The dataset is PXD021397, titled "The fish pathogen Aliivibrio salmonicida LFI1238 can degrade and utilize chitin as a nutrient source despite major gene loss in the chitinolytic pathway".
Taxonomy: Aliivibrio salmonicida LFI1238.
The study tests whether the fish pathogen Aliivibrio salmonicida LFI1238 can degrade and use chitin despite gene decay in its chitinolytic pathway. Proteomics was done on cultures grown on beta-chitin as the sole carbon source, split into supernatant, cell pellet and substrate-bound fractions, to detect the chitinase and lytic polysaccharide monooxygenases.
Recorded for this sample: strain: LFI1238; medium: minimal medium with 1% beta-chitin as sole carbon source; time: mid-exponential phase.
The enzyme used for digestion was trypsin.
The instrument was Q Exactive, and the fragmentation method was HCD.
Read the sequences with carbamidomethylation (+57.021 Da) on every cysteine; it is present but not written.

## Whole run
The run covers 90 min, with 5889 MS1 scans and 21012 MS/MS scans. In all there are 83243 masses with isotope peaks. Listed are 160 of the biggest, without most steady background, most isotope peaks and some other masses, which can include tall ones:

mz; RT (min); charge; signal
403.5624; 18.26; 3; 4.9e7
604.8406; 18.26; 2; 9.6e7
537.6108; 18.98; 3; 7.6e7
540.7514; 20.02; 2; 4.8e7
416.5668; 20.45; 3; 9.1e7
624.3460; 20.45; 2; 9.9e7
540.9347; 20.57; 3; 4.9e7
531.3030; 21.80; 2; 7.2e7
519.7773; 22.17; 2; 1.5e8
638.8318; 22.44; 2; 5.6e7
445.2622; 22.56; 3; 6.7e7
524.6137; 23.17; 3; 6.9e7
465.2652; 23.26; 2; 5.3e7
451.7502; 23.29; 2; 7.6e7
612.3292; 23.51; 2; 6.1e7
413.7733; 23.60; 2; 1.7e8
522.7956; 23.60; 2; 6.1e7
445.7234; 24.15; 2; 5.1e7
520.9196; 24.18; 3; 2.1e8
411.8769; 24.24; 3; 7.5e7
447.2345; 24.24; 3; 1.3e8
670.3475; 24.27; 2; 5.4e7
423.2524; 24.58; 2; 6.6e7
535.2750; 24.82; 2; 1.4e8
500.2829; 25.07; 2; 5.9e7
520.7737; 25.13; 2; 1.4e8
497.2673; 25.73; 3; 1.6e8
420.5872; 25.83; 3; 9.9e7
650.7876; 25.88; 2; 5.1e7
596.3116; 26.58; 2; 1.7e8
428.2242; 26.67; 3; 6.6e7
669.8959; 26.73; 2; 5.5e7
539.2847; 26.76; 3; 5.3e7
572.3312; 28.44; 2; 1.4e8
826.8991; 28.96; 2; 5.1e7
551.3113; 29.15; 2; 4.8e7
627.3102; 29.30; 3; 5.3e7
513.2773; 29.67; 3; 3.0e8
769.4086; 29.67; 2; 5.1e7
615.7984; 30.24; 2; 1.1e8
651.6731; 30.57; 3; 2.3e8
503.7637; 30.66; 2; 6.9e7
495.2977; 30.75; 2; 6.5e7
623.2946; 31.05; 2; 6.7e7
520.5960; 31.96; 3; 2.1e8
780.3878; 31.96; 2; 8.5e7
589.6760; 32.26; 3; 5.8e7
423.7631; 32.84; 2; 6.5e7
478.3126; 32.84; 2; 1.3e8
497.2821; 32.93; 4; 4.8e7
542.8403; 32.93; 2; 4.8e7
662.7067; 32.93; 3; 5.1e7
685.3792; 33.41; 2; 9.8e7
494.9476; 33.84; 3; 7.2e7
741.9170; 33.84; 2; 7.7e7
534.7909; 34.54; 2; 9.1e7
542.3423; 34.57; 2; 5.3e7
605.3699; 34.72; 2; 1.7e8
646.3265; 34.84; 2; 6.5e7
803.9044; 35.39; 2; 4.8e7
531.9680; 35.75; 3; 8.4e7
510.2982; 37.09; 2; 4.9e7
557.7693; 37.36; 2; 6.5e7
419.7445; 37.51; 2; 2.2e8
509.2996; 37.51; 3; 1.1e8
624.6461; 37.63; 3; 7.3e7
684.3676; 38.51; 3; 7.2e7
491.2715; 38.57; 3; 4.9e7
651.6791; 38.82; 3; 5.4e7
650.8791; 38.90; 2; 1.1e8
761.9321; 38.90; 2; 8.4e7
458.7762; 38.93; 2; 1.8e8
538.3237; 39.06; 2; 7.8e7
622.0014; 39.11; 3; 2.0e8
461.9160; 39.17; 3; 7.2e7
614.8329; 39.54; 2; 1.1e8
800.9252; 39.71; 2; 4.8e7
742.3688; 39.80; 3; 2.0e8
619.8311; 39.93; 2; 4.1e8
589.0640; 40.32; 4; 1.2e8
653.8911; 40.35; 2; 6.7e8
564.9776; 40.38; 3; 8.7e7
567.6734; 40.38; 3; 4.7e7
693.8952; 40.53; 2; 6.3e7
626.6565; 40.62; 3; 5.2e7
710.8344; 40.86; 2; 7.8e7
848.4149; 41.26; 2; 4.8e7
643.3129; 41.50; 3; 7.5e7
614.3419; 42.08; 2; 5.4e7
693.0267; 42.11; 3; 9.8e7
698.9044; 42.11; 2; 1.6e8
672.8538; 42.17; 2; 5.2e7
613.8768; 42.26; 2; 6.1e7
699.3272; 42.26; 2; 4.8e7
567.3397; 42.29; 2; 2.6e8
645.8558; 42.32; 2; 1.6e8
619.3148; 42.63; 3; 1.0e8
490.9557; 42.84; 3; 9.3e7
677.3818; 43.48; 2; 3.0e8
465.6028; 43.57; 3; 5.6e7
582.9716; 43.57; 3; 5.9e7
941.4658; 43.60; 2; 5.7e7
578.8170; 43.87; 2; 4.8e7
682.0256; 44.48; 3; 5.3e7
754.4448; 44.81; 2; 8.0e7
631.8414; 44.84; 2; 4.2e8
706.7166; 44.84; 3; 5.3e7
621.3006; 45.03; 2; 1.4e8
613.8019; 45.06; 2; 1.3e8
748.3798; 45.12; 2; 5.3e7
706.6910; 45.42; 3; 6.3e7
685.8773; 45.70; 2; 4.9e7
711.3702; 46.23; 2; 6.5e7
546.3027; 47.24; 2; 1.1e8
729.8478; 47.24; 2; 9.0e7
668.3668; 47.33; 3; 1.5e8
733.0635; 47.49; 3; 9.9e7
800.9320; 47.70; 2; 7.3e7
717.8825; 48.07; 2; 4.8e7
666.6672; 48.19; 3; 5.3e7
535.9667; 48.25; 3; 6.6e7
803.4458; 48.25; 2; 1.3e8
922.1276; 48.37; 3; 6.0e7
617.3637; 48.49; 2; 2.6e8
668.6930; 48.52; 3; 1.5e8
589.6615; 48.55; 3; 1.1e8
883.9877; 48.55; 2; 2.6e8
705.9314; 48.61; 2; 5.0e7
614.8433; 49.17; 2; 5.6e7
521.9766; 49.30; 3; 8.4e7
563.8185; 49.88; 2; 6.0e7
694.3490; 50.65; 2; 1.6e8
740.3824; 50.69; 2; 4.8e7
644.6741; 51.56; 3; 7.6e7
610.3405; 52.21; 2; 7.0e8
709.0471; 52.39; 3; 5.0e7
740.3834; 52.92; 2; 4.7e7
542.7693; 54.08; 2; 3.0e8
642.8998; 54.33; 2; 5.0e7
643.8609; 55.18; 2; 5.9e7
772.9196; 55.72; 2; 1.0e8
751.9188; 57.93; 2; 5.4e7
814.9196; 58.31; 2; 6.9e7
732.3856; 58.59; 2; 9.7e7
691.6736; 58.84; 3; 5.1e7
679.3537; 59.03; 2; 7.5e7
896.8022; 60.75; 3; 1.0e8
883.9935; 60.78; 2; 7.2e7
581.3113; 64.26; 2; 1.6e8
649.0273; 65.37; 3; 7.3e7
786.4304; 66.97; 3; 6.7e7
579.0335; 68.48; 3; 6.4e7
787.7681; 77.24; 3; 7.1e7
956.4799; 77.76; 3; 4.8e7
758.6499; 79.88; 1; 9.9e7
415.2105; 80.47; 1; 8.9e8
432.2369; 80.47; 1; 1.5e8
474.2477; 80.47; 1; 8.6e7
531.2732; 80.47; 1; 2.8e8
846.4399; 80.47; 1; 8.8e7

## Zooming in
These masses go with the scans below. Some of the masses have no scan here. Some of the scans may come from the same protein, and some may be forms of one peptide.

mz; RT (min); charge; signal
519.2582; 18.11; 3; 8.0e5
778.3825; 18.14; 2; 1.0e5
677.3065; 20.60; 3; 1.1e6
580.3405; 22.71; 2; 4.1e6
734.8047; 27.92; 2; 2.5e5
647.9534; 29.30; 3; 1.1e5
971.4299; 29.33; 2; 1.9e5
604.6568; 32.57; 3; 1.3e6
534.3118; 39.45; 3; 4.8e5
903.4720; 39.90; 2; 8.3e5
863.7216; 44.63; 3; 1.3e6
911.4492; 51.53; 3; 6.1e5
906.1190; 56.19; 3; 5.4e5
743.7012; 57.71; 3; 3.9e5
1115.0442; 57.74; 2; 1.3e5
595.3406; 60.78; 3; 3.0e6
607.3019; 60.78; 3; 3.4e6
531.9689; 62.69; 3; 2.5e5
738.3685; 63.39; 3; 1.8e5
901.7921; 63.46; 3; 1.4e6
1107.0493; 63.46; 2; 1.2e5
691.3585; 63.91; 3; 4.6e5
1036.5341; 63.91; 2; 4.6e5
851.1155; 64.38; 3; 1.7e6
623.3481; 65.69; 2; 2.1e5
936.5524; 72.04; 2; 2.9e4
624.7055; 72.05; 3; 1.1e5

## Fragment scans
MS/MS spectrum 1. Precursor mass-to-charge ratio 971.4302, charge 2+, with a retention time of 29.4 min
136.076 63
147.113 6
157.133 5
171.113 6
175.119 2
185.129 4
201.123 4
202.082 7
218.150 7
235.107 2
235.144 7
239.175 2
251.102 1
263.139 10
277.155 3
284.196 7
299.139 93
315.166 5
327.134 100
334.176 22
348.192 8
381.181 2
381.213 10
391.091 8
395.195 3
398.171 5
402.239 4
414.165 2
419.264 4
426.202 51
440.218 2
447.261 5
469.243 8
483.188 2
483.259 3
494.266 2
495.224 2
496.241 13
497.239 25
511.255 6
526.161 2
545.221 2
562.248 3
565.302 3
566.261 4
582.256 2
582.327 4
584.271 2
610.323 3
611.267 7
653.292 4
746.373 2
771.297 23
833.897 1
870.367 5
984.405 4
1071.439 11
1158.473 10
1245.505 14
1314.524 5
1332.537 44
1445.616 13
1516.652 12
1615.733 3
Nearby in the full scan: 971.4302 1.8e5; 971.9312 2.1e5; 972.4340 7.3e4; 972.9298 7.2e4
Peptide: YYVAISSSSNVCDDYAK
Chance of being right: 99%
Ion assignments: {"136.076": "immonium Y", "147.113": "y1", "157.133": "internal-AI-CO", "171.113": "internal-VA", "185.129": "internal-AI", "201.123": "y2-NH3", "202.082": "internal-SN", "218.150": "y2", "235.107": "internal-YA", "235.144": "internal-YV-CO", "263.139": "internal-YV", "284.196": "internal-VAI", "299.139": "a2", "327.134": "b2", "334.176": "internal-YVA", "381.213": "y3", "391.091": "internal-CDD", "426.202": "b3", "447.261": "internal-YVAI", "469.243": "a4", "496.241": "y4", "497.239": "b4", "582.327": "a5", "610.323": "b5", "611.267": "y5", "771.297": "y6", "870.367": "y7", "984.405": "y8", "1071.439": "y9", "1158.473": "y10", "1245.505": "y11", "1314.524": "y12-H2O", "1332.537": "y12", "1445.616": "y13", "1516.652": "y14", "1615.733": "y15"}

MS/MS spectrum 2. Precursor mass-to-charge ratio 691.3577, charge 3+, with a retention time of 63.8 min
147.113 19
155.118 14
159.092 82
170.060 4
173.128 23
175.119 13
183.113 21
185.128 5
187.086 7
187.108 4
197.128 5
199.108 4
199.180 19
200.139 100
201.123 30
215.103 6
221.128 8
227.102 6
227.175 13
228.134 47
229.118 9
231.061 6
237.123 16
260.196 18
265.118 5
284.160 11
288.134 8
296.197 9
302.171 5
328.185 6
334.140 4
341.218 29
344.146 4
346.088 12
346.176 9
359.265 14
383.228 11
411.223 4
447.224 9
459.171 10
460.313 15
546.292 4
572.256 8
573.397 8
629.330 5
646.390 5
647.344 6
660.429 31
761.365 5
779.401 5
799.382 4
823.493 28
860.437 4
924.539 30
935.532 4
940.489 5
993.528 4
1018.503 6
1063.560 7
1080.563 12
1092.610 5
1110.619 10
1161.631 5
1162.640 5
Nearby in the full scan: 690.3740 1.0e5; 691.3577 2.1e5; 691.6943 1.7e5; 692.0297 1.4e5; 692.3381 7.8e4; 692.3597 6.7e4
Peptide: NILLDDDYWTYSLTVIK
Chance of being right: 99%
Ion assignments: {"147.113": "y1", "159.092": "immonium W", "173.128": "internal-SL-CO", "183.113": "internal-SL-H2O", "199.180": "internal-IL-CO", "200.139": "a2", "201.123": "internal-SL", "227.175": "internal-IL", "228.134": "b2", "229.118": "internal-LD", "231.061": "internal-DD", "237.123": "internal-TY-CO", "260.196": "y2", "265.118": "internal-TY", "284.160": "internal-SLT-H2O", "288.134": "internal-WT", "302.171": "internal-SLT", "341.218": "b3", "344.146": "internal-LDD", "346.088": "internal-DDD", "359.265": "y3", "459.171": "internal-LDDD", "460.313": "y4", "573.397": "y5", "660.429": "y6", "799.382": "b7", "823.493": "y7", "924.539": "y8", "1092.610": "y9-H2O", "1110.619": "y9"}

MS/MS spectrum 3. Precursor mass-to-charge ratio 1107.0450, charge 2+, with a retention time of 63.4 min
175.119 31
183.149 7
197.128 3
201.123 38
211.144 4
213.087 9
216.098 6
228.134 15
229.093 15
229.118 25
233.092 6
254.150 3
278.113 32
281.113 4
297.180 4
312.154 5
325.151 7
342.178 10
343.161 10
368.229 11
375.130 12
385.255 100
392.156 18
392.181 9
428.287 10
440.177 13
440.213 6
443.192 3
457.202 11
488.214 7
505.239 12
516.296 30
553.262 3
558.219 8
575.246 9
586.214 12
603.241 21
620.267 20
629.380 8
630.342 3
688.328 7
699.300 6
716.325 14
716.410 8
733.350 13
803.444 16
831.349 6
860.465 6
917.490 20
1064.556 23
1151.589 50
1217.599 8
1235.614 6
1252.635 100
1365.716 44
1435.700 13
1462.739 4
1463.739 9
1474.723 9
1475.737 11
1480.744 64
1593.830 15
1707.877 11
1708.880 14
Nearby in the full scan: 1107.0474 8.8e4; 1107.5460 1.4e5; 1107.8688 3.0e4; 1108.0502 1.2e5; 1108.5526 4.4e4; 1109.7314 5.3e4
Peptide: DIYNNLDITSFNSSLMPLR
Chance of being right: 99%
Ion assignments: {"175.119": "y1", "183.149": "internal-PL-CO", "201.123": "a2", "211.144": "internal-PL", "228.134": "internal-NL", "229.093": "internal-NN", "229.118": "b2", "278.113": "internal-YN", "342.178": "internal-NNL", "343.161": "internal-NLD", "368.229": "y3-NH3", "385.255": "y3", "392.156": "internal-YNN", "392.181": "b3", "457.202": "internal-NNLD", "488.214": "b4-H2O", "505.239": "internal-IYNN", "516.296": "y4", "603.241": "b5-NH3", "620.267": "b5", "629.380": "y5", "716.325": "b6-NH3", "716.410": "y6", "733.350": "b6", "803.444": "y7", "831.349": "b7-NH3", "917.490": "y8", "1064.556": "y9", "1151.589": "y10", "1235.614": "y11-NH3", "1252.635": "y11", "1365.716": "y12", "1462.739": "y13-H2O", "1480.744": "y13", "1593.830": "y14", "1707.877": "y15", "1708.880": "y15 isotope"}

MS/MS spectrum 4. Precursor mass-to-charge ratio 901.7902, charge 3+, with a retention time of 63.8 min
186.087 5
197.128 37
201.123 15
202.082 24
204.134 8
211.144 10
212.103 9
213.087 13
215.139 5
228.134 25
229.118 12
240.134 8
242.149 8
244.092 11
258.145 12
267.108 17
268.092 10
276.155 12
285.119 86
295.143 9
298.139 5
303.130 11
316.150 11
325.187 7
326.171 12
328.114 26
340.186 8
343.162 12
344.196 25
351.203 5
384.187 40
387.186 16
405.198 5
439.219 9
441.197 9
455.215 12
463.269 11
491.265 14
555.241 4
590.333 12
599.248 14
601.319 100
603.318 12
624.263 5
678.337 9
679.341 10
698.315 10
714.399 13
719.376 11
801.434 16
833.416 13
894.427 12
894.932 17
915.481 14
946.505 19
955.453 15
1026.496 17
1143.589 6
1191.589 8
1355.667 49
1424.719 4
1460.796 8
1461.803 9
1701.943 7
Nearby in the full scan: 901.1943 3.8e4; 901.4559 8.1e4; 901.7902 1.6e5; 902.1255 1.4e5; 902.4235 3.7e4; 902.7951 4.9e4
Peptide: no reliable match
A peptide near this m/z would explain some peaks: NSTVPVFFVENLPDDLNSLPVEEK (3+, m/z 901.46): b2 202.082, y2 276.155, b3 303.130, y3 405.198, y5 601.319, y6 714.399, y7 801.434, y8 915.481, y10 1143.589, y12 1355.667

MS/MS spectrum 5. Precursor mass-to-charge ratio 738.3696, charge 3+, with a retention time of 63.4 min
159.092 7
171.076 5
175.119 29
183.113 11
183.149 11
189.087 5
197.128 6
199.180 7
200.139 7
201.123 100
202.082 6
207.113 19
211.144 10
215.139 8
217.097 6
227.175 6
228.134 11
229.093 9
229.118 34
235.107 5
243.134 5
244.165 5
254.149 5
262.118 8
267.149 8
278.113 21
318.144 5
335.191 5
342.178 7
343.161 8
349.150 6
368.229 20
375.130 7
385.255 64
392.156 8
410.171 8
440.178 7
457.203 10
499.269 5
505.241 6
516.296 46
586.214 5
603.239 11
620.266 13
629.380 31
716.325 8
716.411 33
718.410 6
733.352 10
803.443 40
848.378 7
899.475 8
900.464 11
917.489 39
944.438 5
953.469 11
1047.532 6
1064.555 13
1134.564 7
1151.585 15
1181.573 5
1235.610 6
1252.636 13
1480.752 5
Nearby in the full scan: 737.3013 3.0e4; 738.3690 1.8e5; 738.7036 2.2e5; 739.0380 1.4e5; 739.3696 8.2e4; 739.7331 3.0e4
Same neutral mass as scan 3, in a different charge state and at about the same time. Shared peaks include scan 3's y5, y6, y7, y8, y9, y10, y11 and y13.
Peptide: DIYNNLDITSFNSSLMPLR
Chance of being right: 99%
Ion assignments: {"171.076": "internal-TS-H2O", "175.119": "y1", "183.149": "internal-PL-CO", "189.087": "internal-TS", "197.128": "internal-IT-H2O", "200.139": "internal-NL-CO", "201.123": "a2", "202.082": "internal-NS", "207.113": "internal-SF-CO", "211.144": "internal-PL", "215.139": "internal-IT", "217.097": "internal-SF-H2O", "228.134": "internal-NL", "229.093": "internal-NN", "229.118": "b2", "235.107": "internal-SF", "262.118": "internal-FN", "278.113": "internal-YN", "342.178": "internal-NNL", "343.161": "internal-NLD", "349.150": "internal-SFN", "368.229": "y3-NH3", "385.255": "y3", "392.156": "internal-YNN", "457.203": "internal-NNLD", "499.269": "y4-NH3", "505.241": "internal-IYNN", "516.296": "y4", "603.239": "b5-NH3", "620.266": "b5", "629.380": "y5", "716.325": "b6-NH3", "716.411": "y6", "733.352": "b6", "803.443": "y7", "848.378": "b7", "899.475": "y8-H2O", "900.464": "y8-NH3", "917.489": "y8", "944.438": "b8-NH3", "1047.532": "y9-NH3", "1064.555": "y9", "1134.564": "y10-NH3", "1151.585": "y10", "1235.610": "y11-NH3", "1252.636": "y11", "1480.752": "y13"}

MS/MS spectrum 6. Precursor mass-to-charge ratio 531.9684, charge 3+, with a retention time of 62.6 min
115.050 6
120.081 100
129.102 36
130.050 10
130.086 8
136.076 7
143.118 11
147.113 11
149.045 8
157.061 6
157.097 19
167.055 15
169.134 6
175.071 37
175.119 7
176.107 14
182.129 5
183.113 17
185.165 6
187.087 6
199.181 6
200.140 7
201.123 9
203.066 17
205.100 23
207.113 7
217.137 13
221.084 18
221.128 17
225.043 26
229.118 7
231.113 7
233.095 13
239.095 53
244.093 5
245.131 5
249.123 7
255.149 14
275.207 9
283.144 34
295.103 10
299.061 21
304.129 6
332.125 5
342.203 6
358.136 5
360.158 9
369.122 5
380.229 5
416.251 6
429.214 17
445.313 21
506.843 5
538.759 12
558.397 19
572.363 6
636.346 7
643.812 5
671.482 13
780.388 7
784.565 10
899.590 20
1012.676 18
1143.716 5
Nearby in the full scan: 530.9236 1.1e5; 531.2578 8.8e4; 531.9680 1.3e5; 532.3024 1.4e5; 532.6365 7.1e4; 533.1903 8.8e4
Peptide: DSFTMLDILIGLKK
Chance of being right: 99%
Ion assignments: {"120.081": "immonium F", "129.102": "y1-H2O", "130.086": "y1-NH3", "147.113": "y1", "175.071": "a2", "203.066": "b2", "275.207": "y2", "332.125": "b3-H2O", "342.203": "internal-LDI", "360.158": "internal-MLD", "445.313": "y4", "506.843": "y9 2+", "558.397": "y5", "572.363": "y10 2+", "671.482": "y6", "784.565": "y7", "899.590": "y8", "1012.676": "y9", "1143.716": "y10"}

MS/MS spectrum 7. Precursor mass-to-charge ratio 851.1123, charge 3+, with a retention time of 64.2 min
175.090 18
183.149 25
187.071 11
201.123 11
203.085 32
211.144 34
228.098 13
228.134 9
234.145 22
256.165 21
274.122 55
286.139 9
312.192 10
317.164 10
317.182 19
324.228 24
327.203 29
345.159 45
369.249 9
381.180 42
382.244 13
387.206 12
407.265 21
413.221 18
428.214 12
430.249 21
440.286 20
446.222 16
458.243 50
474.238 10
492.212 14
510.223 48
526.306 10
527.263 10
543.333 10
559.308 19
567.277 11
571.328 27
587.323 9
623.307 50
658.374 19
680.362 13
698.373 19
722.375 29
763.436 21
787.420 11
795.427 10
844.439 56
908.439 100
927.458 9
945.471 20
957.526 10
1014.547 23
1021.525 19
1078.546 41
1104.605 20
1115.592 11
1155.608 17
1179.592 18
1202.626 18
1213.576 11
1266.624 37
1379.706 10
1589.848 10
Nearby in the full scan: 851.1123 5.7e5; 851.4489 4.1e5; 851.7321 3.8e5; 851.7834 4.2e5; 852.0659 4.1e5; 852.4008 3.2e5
Peptide: unassigned
A peptide near this m/z would explain some peaks: AM(ox)AALLSGETPLLSTGLGEVLEM(ox)SK (3+, m/z 850.78): y2 234.145, y3 381.180, b5 474.238, y4 510.223, b6 587.323, y5 623.307, y6 722.375, y8 908.439, y9 1021.525, y10 1078.546, y11 1179.592, y12 1266.624, y13 1379.706, y15 1589.848

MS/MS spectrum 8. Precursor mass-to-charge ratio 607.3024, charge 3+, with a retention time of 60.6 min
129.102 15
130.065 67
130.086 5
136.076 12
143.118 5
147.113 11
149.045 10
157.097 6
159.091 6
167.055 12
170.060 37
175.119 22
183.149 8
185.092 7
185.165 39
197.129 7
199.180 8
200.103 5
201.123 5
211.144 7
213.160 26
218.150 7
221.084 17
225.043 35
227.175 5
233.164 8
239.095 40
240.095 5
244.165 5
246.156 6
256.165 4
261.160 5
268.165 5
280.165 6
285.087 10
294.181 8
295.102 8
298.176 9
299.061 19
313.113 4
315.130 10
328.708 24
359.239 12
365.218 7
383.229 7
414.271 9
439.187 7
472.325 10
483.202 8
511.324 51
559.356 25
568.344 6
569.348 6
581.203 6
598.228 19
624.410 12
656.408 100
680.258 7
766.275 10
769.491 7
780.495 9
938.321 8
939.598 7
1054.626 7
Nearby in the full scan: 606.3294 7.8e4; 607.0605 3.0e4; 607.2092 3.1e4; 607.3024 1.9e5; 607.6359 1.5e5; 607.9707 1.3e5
Peptide: no peptide assigned

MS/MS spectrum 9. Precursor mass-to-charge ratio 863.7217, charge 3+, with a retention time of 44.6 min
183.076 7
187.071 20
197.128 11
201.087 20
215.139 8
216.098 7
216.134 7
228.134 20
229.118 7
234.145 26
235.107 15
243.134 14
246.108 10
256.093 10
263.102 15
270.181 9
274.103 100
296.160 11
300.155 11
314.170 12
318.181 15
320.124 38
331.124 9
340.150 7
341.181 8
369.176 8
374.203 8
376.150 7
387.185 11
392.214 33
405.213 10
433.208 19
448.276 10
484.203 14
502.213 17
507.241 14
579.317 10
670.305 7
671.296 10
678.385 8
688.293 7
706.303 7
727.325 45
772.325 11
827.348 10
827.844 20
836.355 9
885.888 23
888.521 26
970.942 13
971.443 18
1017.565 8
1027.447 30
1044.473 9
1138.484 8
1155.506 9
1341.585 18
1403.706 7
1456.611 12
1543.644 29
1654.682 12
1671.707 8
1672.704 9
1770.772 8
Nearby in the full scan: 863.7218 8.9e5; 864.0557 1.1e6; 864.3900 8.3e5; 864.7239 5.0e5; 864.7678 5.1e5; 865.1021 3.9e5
Peptide: no confident match
A peptide near this m/z would explain some peaks: EALANTVVDM(ox)KDGDVEPIVMTLSK (3+, m/z 864.44): b2 201.087, y2 234.145, b3 314.170, y4 448.276, y5 579.317, y6 678.385, y8 888.521, y9 1017.565, y13 1403.706

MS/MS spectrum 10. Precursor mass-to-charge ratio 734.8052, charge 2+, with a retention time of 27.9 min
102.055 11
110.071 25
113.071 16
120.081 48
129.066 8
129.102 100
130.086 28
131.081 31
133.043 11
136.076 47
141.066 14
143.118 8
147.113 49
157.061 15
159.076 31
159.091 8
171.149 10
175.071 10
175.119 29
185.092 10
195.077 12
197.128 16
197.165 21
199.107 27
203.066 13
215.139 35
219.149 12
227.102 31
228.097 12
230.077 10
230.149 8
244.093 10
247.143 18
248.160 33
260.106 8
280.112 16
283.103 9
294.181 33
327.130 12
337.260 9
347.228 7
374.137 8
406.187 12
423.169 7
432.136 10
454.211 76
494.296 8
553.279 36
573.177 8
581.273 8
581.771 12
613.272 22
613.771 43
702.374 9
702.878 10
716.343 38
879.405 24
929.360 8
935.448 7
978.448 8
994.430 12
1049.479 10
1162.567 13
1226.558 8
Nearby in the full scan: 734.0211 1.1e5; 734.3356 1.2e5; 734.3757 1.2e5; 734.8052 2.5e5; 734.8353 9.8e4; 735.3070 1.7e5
Peptide: ASSDNDYYVCFK
Chance of being right: 99%
Ion assignments: {"120.081": "immonium F", "129.102": "y1-H2O", "130.086": "y1-NH3", "131.081": "a2", "133.043": "immonium C(cam)", "136.076": "immonium Y", "141.066": "b2-H2O", "147.113": "y1", "159.076": "b2", "228.097": "b3-H2O", "294.181": "y2", "423.169": "internal-YVC", "432.136": "internal-SDND", "454.211": "y3", "553.279": "y4", "573.177": "b6-NH3", "716.343": "y5", "879.405": "y6", "994.430": "y7"}

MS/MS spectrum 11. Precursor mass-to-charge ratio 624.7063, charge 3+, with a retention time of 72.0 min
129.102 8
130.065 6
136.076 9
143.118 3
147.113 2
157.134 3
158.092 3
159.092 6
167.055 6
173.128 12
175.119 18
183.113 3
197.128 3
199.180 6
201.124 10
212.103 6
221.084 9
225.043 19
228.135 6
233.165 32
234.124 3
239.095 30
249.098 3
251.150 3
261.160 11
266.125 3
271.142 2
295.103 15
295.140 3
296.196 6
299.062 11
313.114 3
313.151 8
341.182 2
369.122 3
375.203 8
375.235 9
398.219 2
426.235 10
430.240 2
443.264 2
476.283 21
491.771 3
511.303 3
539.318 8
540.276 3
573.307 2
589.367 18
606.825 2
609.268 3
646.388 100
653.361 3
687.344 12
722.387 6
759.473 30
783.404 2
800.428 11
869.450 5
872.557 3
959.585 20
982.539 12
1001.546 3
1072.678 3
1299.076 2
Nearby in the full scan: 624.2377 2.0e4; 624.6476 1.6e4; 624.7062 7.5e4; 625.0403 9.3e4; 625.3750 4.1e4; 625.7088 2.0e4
Peptide: FINPSQLISILGITSLR
Chance of being right: 99%
Ion assignments: {"158.092": "y1-NH3", "173.128": "internal-IS-CO", "175.119": "y1", "183.113": "internal-IS-H2O", "201.124": "internal-IS", "212.103": "internal-NP", "228.135": "internal-IN", "233.165": "a2", "261.160": "b2", "295.140": "internal-PSQ-H2O", "313.151": "internal-PSQ", "375.203": "b3", "375.235": "y3", "426.235": "internal-PSQL", "476.283": "y4", "539.318": "internal-PSQLI", "589.367": "y5", "646.388": "y6", "687.344": "b6", "759.473": "y7", "783.404": "b7-NH3", "800.428": "b7", "872.557": "y8", "959.585": "y9", "982.539": "b9-H2O", "1072.678": "y10"}

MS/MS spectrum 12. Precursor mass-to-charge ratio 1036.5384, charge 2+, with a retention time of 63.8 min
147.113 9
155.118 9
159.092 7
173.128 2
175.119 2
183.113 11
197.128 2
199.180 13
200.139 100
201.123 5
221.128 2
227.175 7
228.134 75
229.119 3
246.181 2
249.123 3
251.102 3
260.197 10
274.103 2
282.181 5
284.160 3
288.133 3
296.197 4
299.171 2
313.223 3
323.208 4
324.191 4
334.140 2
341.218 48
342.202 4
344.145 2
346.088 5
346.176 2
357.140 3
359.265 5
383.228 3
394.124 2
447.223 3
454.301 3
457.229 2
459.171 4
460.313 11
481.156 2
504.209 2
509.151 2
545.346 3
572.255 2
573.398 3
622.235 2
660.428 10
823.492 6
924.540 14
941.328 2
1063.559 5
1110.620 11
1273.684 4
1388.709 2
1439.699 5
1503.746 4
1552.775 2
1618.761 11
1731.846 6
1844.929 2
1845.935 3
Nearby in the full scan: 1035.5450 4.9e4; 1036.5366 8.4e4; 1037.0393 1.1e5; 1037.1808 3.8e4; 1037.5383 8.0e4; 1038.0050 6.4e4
The same neutral mass as scan 2, at another charge and at about the same time. The peaks in common include scan 2's y2, y3, y4, y5, y6, y7, y8 and y9.
Peptide: NILLDDDYWTYSLTVIK
Chance of being right: 99%
Ion assignments: {"147.113": "y1", "159.092": "immonium W", "173.128": "internal-SL-CO", "183.113": "internal-SL-H2O", "199.180": "internal-IL-CO", "200.139": "a2", "201.123": "internal-SL", "227.175": "internal-IL", "228.134": "b2", "229.119": "internal-LD", "251.102": "internal-YS", "260.197": "y2", "288.133": "internal-WT", "313.223": "a3", "323.208": "b3-H2O", "324.191": "b3-NH3", "341.218": "b3", "342.202": "internal-LLD", "344.145": "internal-LDD", "346.088": "internal-DDD", "359.265": "y3", "394.124": "internal-DDY", "454.301": "b4", "457.229": "internal-LLDD", "459.171": "internal-LDDD", "460.313": "y4", "509.151": "internal-DDDY", "573.398": "y5", "660.428": "y6", "823.492": "y7", "924.540": "y8", "1110.620": "y9", "1273.684": "y10", "1388.709": "y11", "1503.746": "y12", "1618.761": "y13", "1731.846": "y14", "1844.929": "y15", "1845.935": "y15 isotope"}

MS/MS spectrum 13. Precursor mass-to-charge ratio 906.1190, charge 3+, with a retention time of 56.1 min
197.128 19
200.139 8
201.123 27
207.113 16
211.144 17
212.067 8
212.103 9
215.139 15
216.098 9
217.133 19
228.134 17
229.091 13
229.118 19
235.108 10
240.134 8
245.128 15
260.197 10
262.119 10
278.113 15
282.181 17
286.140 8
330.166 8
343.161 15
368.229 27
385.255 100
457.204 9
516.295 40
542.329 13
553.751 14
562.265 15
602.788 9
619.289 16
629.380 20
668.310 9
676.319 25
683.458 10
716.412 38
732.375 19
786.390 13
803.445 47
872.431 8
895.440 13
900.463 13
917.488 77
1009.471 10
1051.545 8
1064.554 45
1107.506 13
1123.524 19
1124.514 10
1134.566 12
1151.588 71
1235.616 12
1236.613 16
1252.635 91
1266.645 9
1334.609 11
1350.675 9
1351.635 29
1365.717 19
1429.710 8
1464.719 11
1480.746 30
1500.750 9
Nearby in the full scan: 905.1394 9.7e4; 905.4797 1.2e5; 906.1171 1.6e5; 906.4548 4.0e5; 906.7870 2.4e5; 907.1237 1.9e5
Relative to scan 5, this peptide measures about 503.25 Da heavier. The peaks in common include that scan's y5, y6, y7, y8, y9, y10, y11 and y13. Moved by the same mass: scan 5's b2 to 732.375 (b6 here), b5 to 1123.524 (b9 here), b6 to 1236.613 (b10 here), b7 to 1351.635 (b11 here).
Peptide: FPMKDIYNNLDITSFNSSLMPLR
Chance of being right: 99%
Ion assignments: {"197.128": "internal-IT-H2O", "200.139": "internal-NL-CO", "201.123": "internal-SL", "207.113": "internal-SF-CO", "211.144": "internal-PL", "215.139": "internal-IT", "217.133": "a2", "228.134": "internal-NL", "229.091": "internal-NN", "229.118": "internal-DI", "235.108": "internal-SF", "245.128": "b2", "262.119": "internal-FN", "278.113": "internal-YN", "330.166": "internal-DIT", "343.161": "internal-NLD", "368.229": "y3-NH3", "385.255": "y3", "457.204": "internal-NNLD", "516.295": "y4", "553.751": "b9-NH3 2+", "562.265": "b9 2+", "619.289": "b5", "629.380": "y5", "676.319": "b11 2+", "716.412": "y6", "732.375": "b6", "803.445": "y7", "895.440": "b7", "900.463": "y8-NH3", "917.488": "y8", "1009.471": "b8", "1064.554": "y9", "1123.524": "b9", "1134.566": "y10-NH3", "1151.588": "y10", "1235.616": "y11-NH3", "1236.613": "b10", "1252.635": "y11", "1334.609": "b11-NH3", "1351.635": "b11", "1365.717": "y12", "1464.719": "b12", "1480.746": "y13"}

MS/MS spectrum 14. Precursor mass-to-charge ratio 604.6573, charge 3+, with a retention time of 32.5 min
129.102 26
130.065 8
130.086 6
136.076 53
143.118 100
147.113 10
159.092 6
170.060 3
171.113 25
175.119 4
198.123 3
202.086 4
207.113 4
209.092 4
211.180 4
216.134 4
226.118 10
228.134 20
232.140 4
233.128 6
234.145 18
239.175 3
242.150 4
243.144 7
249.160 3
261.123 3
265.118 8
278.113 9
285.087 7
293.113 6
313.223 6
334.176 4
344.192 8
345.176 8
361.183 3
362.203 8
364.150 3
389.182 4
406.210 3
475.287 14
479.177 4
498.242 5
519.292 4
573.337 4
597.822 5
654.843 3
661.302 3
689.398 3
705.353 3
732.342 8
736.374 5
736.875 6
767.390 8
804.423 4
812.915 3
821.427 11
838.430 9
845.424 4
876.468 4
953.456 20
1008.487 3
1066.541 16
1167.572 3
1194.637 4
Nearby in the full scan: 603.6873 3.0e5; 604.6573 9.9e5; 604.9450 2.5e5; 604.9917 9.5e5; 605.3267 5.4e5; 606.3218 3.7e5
Peptide: GIGLYNKLDAYELQSK
Chance of being right: 99%
Ion assignments: {"129.102": "y1-H2O", "130.086": "y1-NH3", "136.076": "immonium Y", "143.118": "a2", "147.113": "y1", "171.113": "b2", "216.134": "y2-H2O", "228.134": "b3", "234.145": "y2", "242.150": "internal-LQ", "243.144": "internal-NK", "265.118": "internal-YE-CO", "278.113": "internal-YN", "293.113": "internal-YE", "334.176": "internal-GLY", "344.192": "y3-H2O", "345.176": "y3-NH3", "362.203": "y3", "364.150": "internal-AYE", "406.210": "internal-YNK", "475.287": "y4", "479.177": "internal-DAYE", "519.292": "internal-LYNK", "597.822": "y10 2+", "654.843": "y11 2+", "736.374": "y12 2+", "736.875": "y12 2+ isotope", "767.390": "y6", "812.915": "y14-NH3 2+", "821.427": "y14 2+", "838.430": "y7", "953.456": "y8", "1066.541": "y9", "1194.637": "y10"}

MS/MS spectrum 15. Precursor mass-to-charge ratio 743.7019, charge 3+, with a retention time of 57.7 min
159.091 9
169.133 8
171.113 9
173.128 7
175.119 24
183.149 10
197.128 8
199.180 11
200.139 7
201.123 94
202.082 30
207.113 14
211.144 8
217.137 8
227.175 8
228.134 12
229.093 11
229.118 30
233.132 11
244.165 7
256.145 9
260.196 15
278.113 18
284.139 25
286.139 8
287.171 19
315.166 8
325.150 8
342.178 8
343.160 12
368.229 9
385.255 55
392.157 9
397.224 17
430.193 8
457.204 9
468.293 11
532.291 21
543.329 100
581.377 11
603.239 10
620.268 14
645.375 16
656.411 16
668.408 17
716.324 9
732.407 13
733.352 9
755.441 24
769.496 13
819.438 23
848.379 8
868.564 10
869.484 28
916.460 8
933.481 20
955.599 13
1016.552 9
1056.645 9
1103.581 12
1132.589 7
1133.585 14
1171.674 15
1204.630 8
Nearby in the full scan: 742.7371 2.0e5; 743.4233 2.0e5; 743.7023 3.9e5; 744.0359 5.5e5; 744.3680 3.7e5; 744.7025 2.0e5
Against scan 5, the neutral mass is about 16.00 Da heavier. Shared peaks include that scan's b2, b5, b6, b7, y1 and y3. Moved by the same mass: that scan's y4 to 532.291, y5 to 645.375, y6 to 732.407, y7 to 819.438, y8 to 933.481.
Peptide: DIYNNLDITSFNSSLM(ox)PLR
Chance of being right: 99%
Ion assignments: {"175.119": "y1", "201.123": "a2", "229.118": "b2", "342.178": "internal-NNL", "343.160": "internal-NLD", "368.229": "y3-NH3", "385.255": "y3", "392.157": "internal-YNN", "457.204": "internal-NNLD", "468.293": "y4-CH4SO", "532.291": "y4", "581.377": "y5-CH4SO", "603.239": "b5-NH3", "620.268": "b5", "645.375": "y5", "668.408": "y6-CH4SO", "716.324": "b6-NH3", "732.407": "y6", "733.352": "b6", "755.441": "y7-CH4SO", "819.438": "y7", "848.379": "b7", "869.484": "y8-CH4SO", "916.460": "y8-NH3", "933.481": "y8", "1016.552": "y9-CH4SO", "1103.581": "y10-CH4SO", "1204.630": "y11-CH4SO"}

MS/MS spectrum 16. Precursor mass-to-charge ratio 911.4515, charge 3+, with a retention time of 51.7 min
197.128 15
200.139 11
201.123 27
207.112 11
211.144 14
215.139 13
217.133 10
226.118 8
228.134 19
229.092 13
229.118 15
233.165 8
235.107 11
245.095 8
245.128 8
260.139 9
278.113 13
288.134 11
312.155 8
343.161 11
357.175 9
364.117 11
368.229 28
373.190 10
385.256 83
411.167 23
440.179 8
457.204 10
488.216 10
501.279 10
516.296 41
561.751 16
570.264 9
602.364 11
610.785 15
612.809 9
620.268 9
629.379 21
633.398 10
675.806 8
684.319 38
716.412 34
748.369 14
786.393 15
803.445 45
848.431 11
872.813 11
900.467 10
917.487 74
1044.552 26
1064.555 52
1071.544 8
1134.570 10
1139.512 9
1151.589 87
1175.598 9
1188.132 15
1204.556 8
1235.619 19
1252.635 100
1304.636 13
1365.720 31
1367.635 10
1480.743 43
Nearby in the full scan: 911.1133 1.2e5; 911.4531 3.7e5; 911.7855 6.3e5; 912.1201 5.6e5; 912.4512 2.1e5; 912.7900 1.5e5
Against scan 13, the neutral mass is about 16.00 Da heavier. Recurring here: scan 13's y5, y6, y7, y8, y9, y10, y11 and y12. Moved by the same mass, divided by the ion's charge: that scan's b6 to 748.369, b9 to 1139.512, b9 2+ to 570.264, b11 to 1367.635, b11 2+ to 684.319.
Peptide: FPM(ox)KDIYNNLDITSFNSSLMPLR
Chance of being right: 99%
Ion assignments: {"197.128": "internal-IT-H2O", "200.139": "internal-NL-CO", "201.123": "internal-SL", "207.112": "internal-SF-CO", "211.144": "internal-PL", "215.139": "internal-IT", "217.133": "a2", "228.134": "internal-NL", "229.092": "internal-NN", "229.118": "internal-DI", "235.107": "internal-SF", "245.095": "internal-PM(ox)", "245.128": "b2", "278.113": "internal-YN", "343.161": "internal-NLD", "368.229": "y3-NH3", "373.190": "internal-PM(ox)K", "385.256": "y3", "457.204": "internal-NNLD", "488.216": "internal-PM(ox)KD", "516.296": "y4", "561.751": "b9-NH3 2+", "570.264": "b9 2+", "629.379": "y5", "675.806": "b11-NH3 2+", "684.319": "b11 2+", "716.412": "y6", "748.369": "b6", "803.445": "y7", "900.467": "y8-NH3", "917.487": "y8", "1064.555": "y9", "1134.570": "y10-NH3", "1139.512": "b9", "1151.589": "y10", "1235.619": "y11-NH3", "1252.635": "y11", "1365.720": "y12", "1367.635": "b11"}

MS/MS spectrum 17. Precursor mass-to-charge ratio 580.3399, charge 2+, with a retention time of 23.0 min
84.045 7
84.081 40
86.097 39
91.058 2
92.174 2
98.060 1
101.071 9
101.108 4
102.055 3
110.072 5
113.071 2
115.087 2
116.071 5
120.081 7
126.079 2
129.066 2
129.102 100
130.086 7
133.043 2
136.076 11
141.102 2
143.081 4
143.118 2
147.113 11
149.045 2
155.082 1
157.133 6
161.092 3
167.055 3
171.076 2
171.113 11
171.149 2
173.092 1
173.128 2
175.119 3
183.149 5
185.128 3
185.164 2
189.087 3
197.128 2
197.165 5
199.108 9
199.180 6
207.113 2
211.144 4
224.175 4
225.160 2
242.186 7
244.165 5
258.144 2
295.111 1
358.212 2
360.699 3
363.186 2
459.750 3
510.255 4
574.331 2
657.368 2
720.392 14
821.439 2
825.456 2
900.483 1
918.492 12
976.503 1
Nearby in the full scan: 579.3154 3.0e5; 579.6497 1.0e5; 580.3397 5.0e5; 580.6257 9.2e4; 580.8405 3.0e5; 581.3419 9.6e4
Peptide: KLPTPIFSEK
Chance of being right: 99%
Ion assignments: {"84.045": "immonium E-H2O", "84.081": "immonium K-NH3", "86.097": "immonium L/I", "101.108": "a1", "102.055": "immonium E", "120.081": "immonium F", "129.102": "y1-H2O", "130.086": "y1-NH3", "147.113": "y1", "224.175": "b2-H2O", "225.160": "b2-NH3", "242.186": "b2", "258.144": "y2-H2O", "358.212": "internal-PIF", "360.699": "y6 2+", "363.186": "y3", "459.750": "y8 2+", "510.255": "y4", "720.392": "y6", "821.439": "y7", "900.483": "y8-H2O", "918.492": "y8"}

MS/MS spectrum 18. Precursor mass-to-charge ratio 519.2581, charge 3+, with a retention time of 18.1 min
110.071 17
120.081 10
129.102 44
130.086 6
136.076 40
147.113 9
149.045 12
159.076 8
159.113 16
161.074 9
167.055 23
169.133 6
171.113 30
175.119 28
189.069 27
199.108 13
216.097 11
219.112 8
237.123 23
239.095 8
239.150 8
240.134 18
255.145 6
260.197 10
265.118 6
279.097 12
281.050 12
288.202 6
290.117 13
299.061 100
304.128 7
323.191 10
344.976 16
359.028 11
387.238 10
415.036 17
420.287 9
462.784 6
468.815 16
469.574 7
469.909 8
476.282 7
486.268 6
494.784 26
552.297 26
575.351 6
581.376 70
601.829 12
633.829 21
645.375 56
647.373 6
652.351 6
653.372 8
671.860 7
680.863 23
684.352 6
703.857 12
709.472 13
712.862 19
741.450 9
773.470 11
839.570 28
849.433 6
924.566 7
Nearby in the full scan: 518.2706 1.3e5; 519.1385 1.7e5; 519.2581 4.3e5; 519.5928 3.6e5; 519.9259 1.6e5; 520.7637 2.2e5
Peptide: MGTYDSQKPM(ox)IIR
Chance of being right: 99%
Ion assignments: {"136.076": "immonium Y", "161.074": "a2", "175.119": "y1", "189.069": "b2", "288.202": "y2", "290.117": "b3", "323.191": "y5 2+", "387.238": "y6 2+", "462.784": "y8-CH4SO 2+", "486.268": "y8-NH3 2+", "494.784": "y8 2+", "552.297": "y9 2+", "581.376": "y5-CH4SO", "601.829": "y10-CH4SO 2+", "633.829": "y10 2+", "645.375": "y5", "652.351": "y11-CH4SO 2+", "680.863": "y12-CH4SO 2+", "684.352": "y11 2+", "703.857": "y12-H2O 2+", "709.472": "y6-CH4SO", "712.862": "y12 2+", "773.470": "y6", "924.566": "y8-CH4SO"}

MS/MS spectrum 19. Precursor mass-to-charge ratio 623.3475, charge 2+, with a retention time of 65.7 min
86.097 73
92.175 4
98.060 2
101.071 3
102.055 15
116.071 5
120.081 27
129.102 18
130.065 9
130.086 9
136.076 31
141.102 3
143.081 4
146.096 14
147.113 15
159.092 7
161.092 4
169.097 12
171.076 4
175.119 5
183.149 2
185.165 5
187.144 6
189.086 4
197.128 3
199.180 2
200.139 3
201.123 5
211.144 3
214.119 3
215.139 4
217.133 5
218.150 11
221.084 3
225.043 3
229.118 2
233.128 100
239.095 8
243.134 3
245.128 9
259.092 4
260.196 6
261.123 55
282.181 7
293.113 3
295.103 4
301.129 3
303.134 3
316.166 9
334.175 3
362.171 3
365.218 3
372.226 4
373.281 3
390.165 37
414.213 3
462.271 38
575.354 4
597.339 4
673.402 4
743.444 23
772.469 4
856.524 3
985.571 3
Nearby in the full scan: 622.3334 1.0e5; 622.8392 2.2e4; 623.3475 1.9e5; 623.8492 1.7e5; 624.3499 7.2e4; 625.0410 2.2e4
Peptide: no confident match

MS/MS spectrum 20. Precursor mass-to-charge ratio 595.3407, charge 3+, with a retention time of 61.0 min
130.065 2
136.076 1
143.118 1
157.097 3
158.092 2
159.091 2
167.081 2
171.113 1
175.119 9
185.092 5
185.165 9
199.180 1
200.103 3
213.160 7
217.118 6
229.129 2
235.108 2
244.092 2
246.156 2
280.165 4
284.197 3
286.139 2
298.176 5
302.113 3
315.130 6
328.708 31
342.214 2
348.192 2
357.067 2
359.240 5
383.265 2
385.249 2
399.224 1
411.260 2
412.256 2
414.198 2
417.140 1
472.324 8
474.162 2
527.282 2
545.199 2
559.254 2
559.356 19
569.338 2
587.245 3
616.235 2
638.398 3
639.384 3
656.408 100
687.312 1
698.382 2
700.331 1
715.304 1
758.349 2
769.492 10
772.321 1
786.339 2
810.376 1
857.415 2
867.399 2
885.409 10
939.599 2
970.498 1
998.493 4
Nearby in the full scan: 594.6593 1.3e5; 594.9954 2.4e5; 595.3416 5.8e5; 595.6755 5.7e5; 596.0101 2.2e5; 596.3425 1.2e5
Peptide: none found

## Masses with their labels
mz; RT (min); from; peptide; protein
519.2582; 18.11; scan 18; MGTYDSQKPM(ox)IIR; Putative exported protein (B6ENY5)
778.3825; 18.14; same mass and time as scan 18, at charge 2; MGTYDSQKPM(ox)IIR; Putative exported protein (B6ENY5)
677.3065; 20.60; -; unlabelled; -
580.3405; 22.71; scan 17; KLPTPIFSEK; Putative exported protein (B6ENY5)
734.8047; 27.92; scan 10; ASSDNDYYVCFK; Putative exported protein (B6ENY5)
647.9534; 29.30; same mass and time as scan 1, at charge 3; YYVAISSSSNVCDDYAK; Putative exported protein (B6ENY5)
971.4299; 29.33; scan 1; YYVAISSSSNVCDDYAK; Putative exported protein (B6ENY5)
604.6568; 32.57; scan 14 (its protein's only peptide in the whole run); GIGLYNKLDAYELQSK; ribA (rests on one peptide)
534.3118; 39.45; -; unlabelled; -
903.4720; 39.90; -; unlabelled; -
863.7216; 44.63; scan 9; unlabelled; -
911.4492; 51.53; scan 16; FPM(ox)KDIYNNLDITSFNSSLMPLR; Putative exported protein (B6ENY5)
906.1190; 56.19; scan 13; FPMKDIYNNLDITSFNSSLMPLR; Putative exported protein (B6ENY5)
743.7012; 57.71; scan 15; DIYNNLDITSFNSSLM(ox)PLR; Putative exported protein (B6ENY5)
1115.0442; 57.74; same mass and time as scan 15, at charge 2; DIYNNLDITSFNSSLM(ox)PLR; Putative exported protein (B6ENY5)
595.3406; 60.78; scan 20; unlabelled; -
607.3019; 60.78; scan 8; unlabelled; -
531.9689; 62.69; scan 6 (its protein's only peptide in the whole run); DSFTMLDILIGLKK; ttcA (rests on one peptide)
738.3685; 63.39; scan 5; DIYNNLDITSFNSSLMPLR; Putative exported protein (B6ENY5)
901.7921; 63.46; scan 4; unlabelled; -
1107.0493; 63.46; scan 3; DIYNNLDITSFNSSLMPLR; Putative exported protein (B6ENY5)
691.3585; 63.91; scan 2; NILLDDDYWTYSLTVIK; Putative exported protein (B6ENY5)
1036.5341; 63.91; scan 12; NILLDDDYWTYSLTVIK; Putative exported protein (B6ENY5)
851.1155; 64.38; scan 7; unlabelled; -
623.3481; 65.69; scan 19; unlabelled; -
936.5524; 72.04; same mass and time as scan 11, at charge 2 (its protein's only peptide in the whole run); FINPSQLISILGITSLR; rctB (rests on one peptide)
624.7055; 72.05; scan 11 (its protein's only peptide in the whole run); FINPSQLISILGITSLR; rctB (rests on one peptide)

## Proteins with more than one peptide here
- Scans 1, 2, 3, 5, 10, 12, 13, 15, 16, 17 and 18: 7 peptides of Putative exported protein (VSAL_I0032, B6ENY5). These scans cover residues 18-40, 53-91, 96-108 and 113-129 of its 129 residues.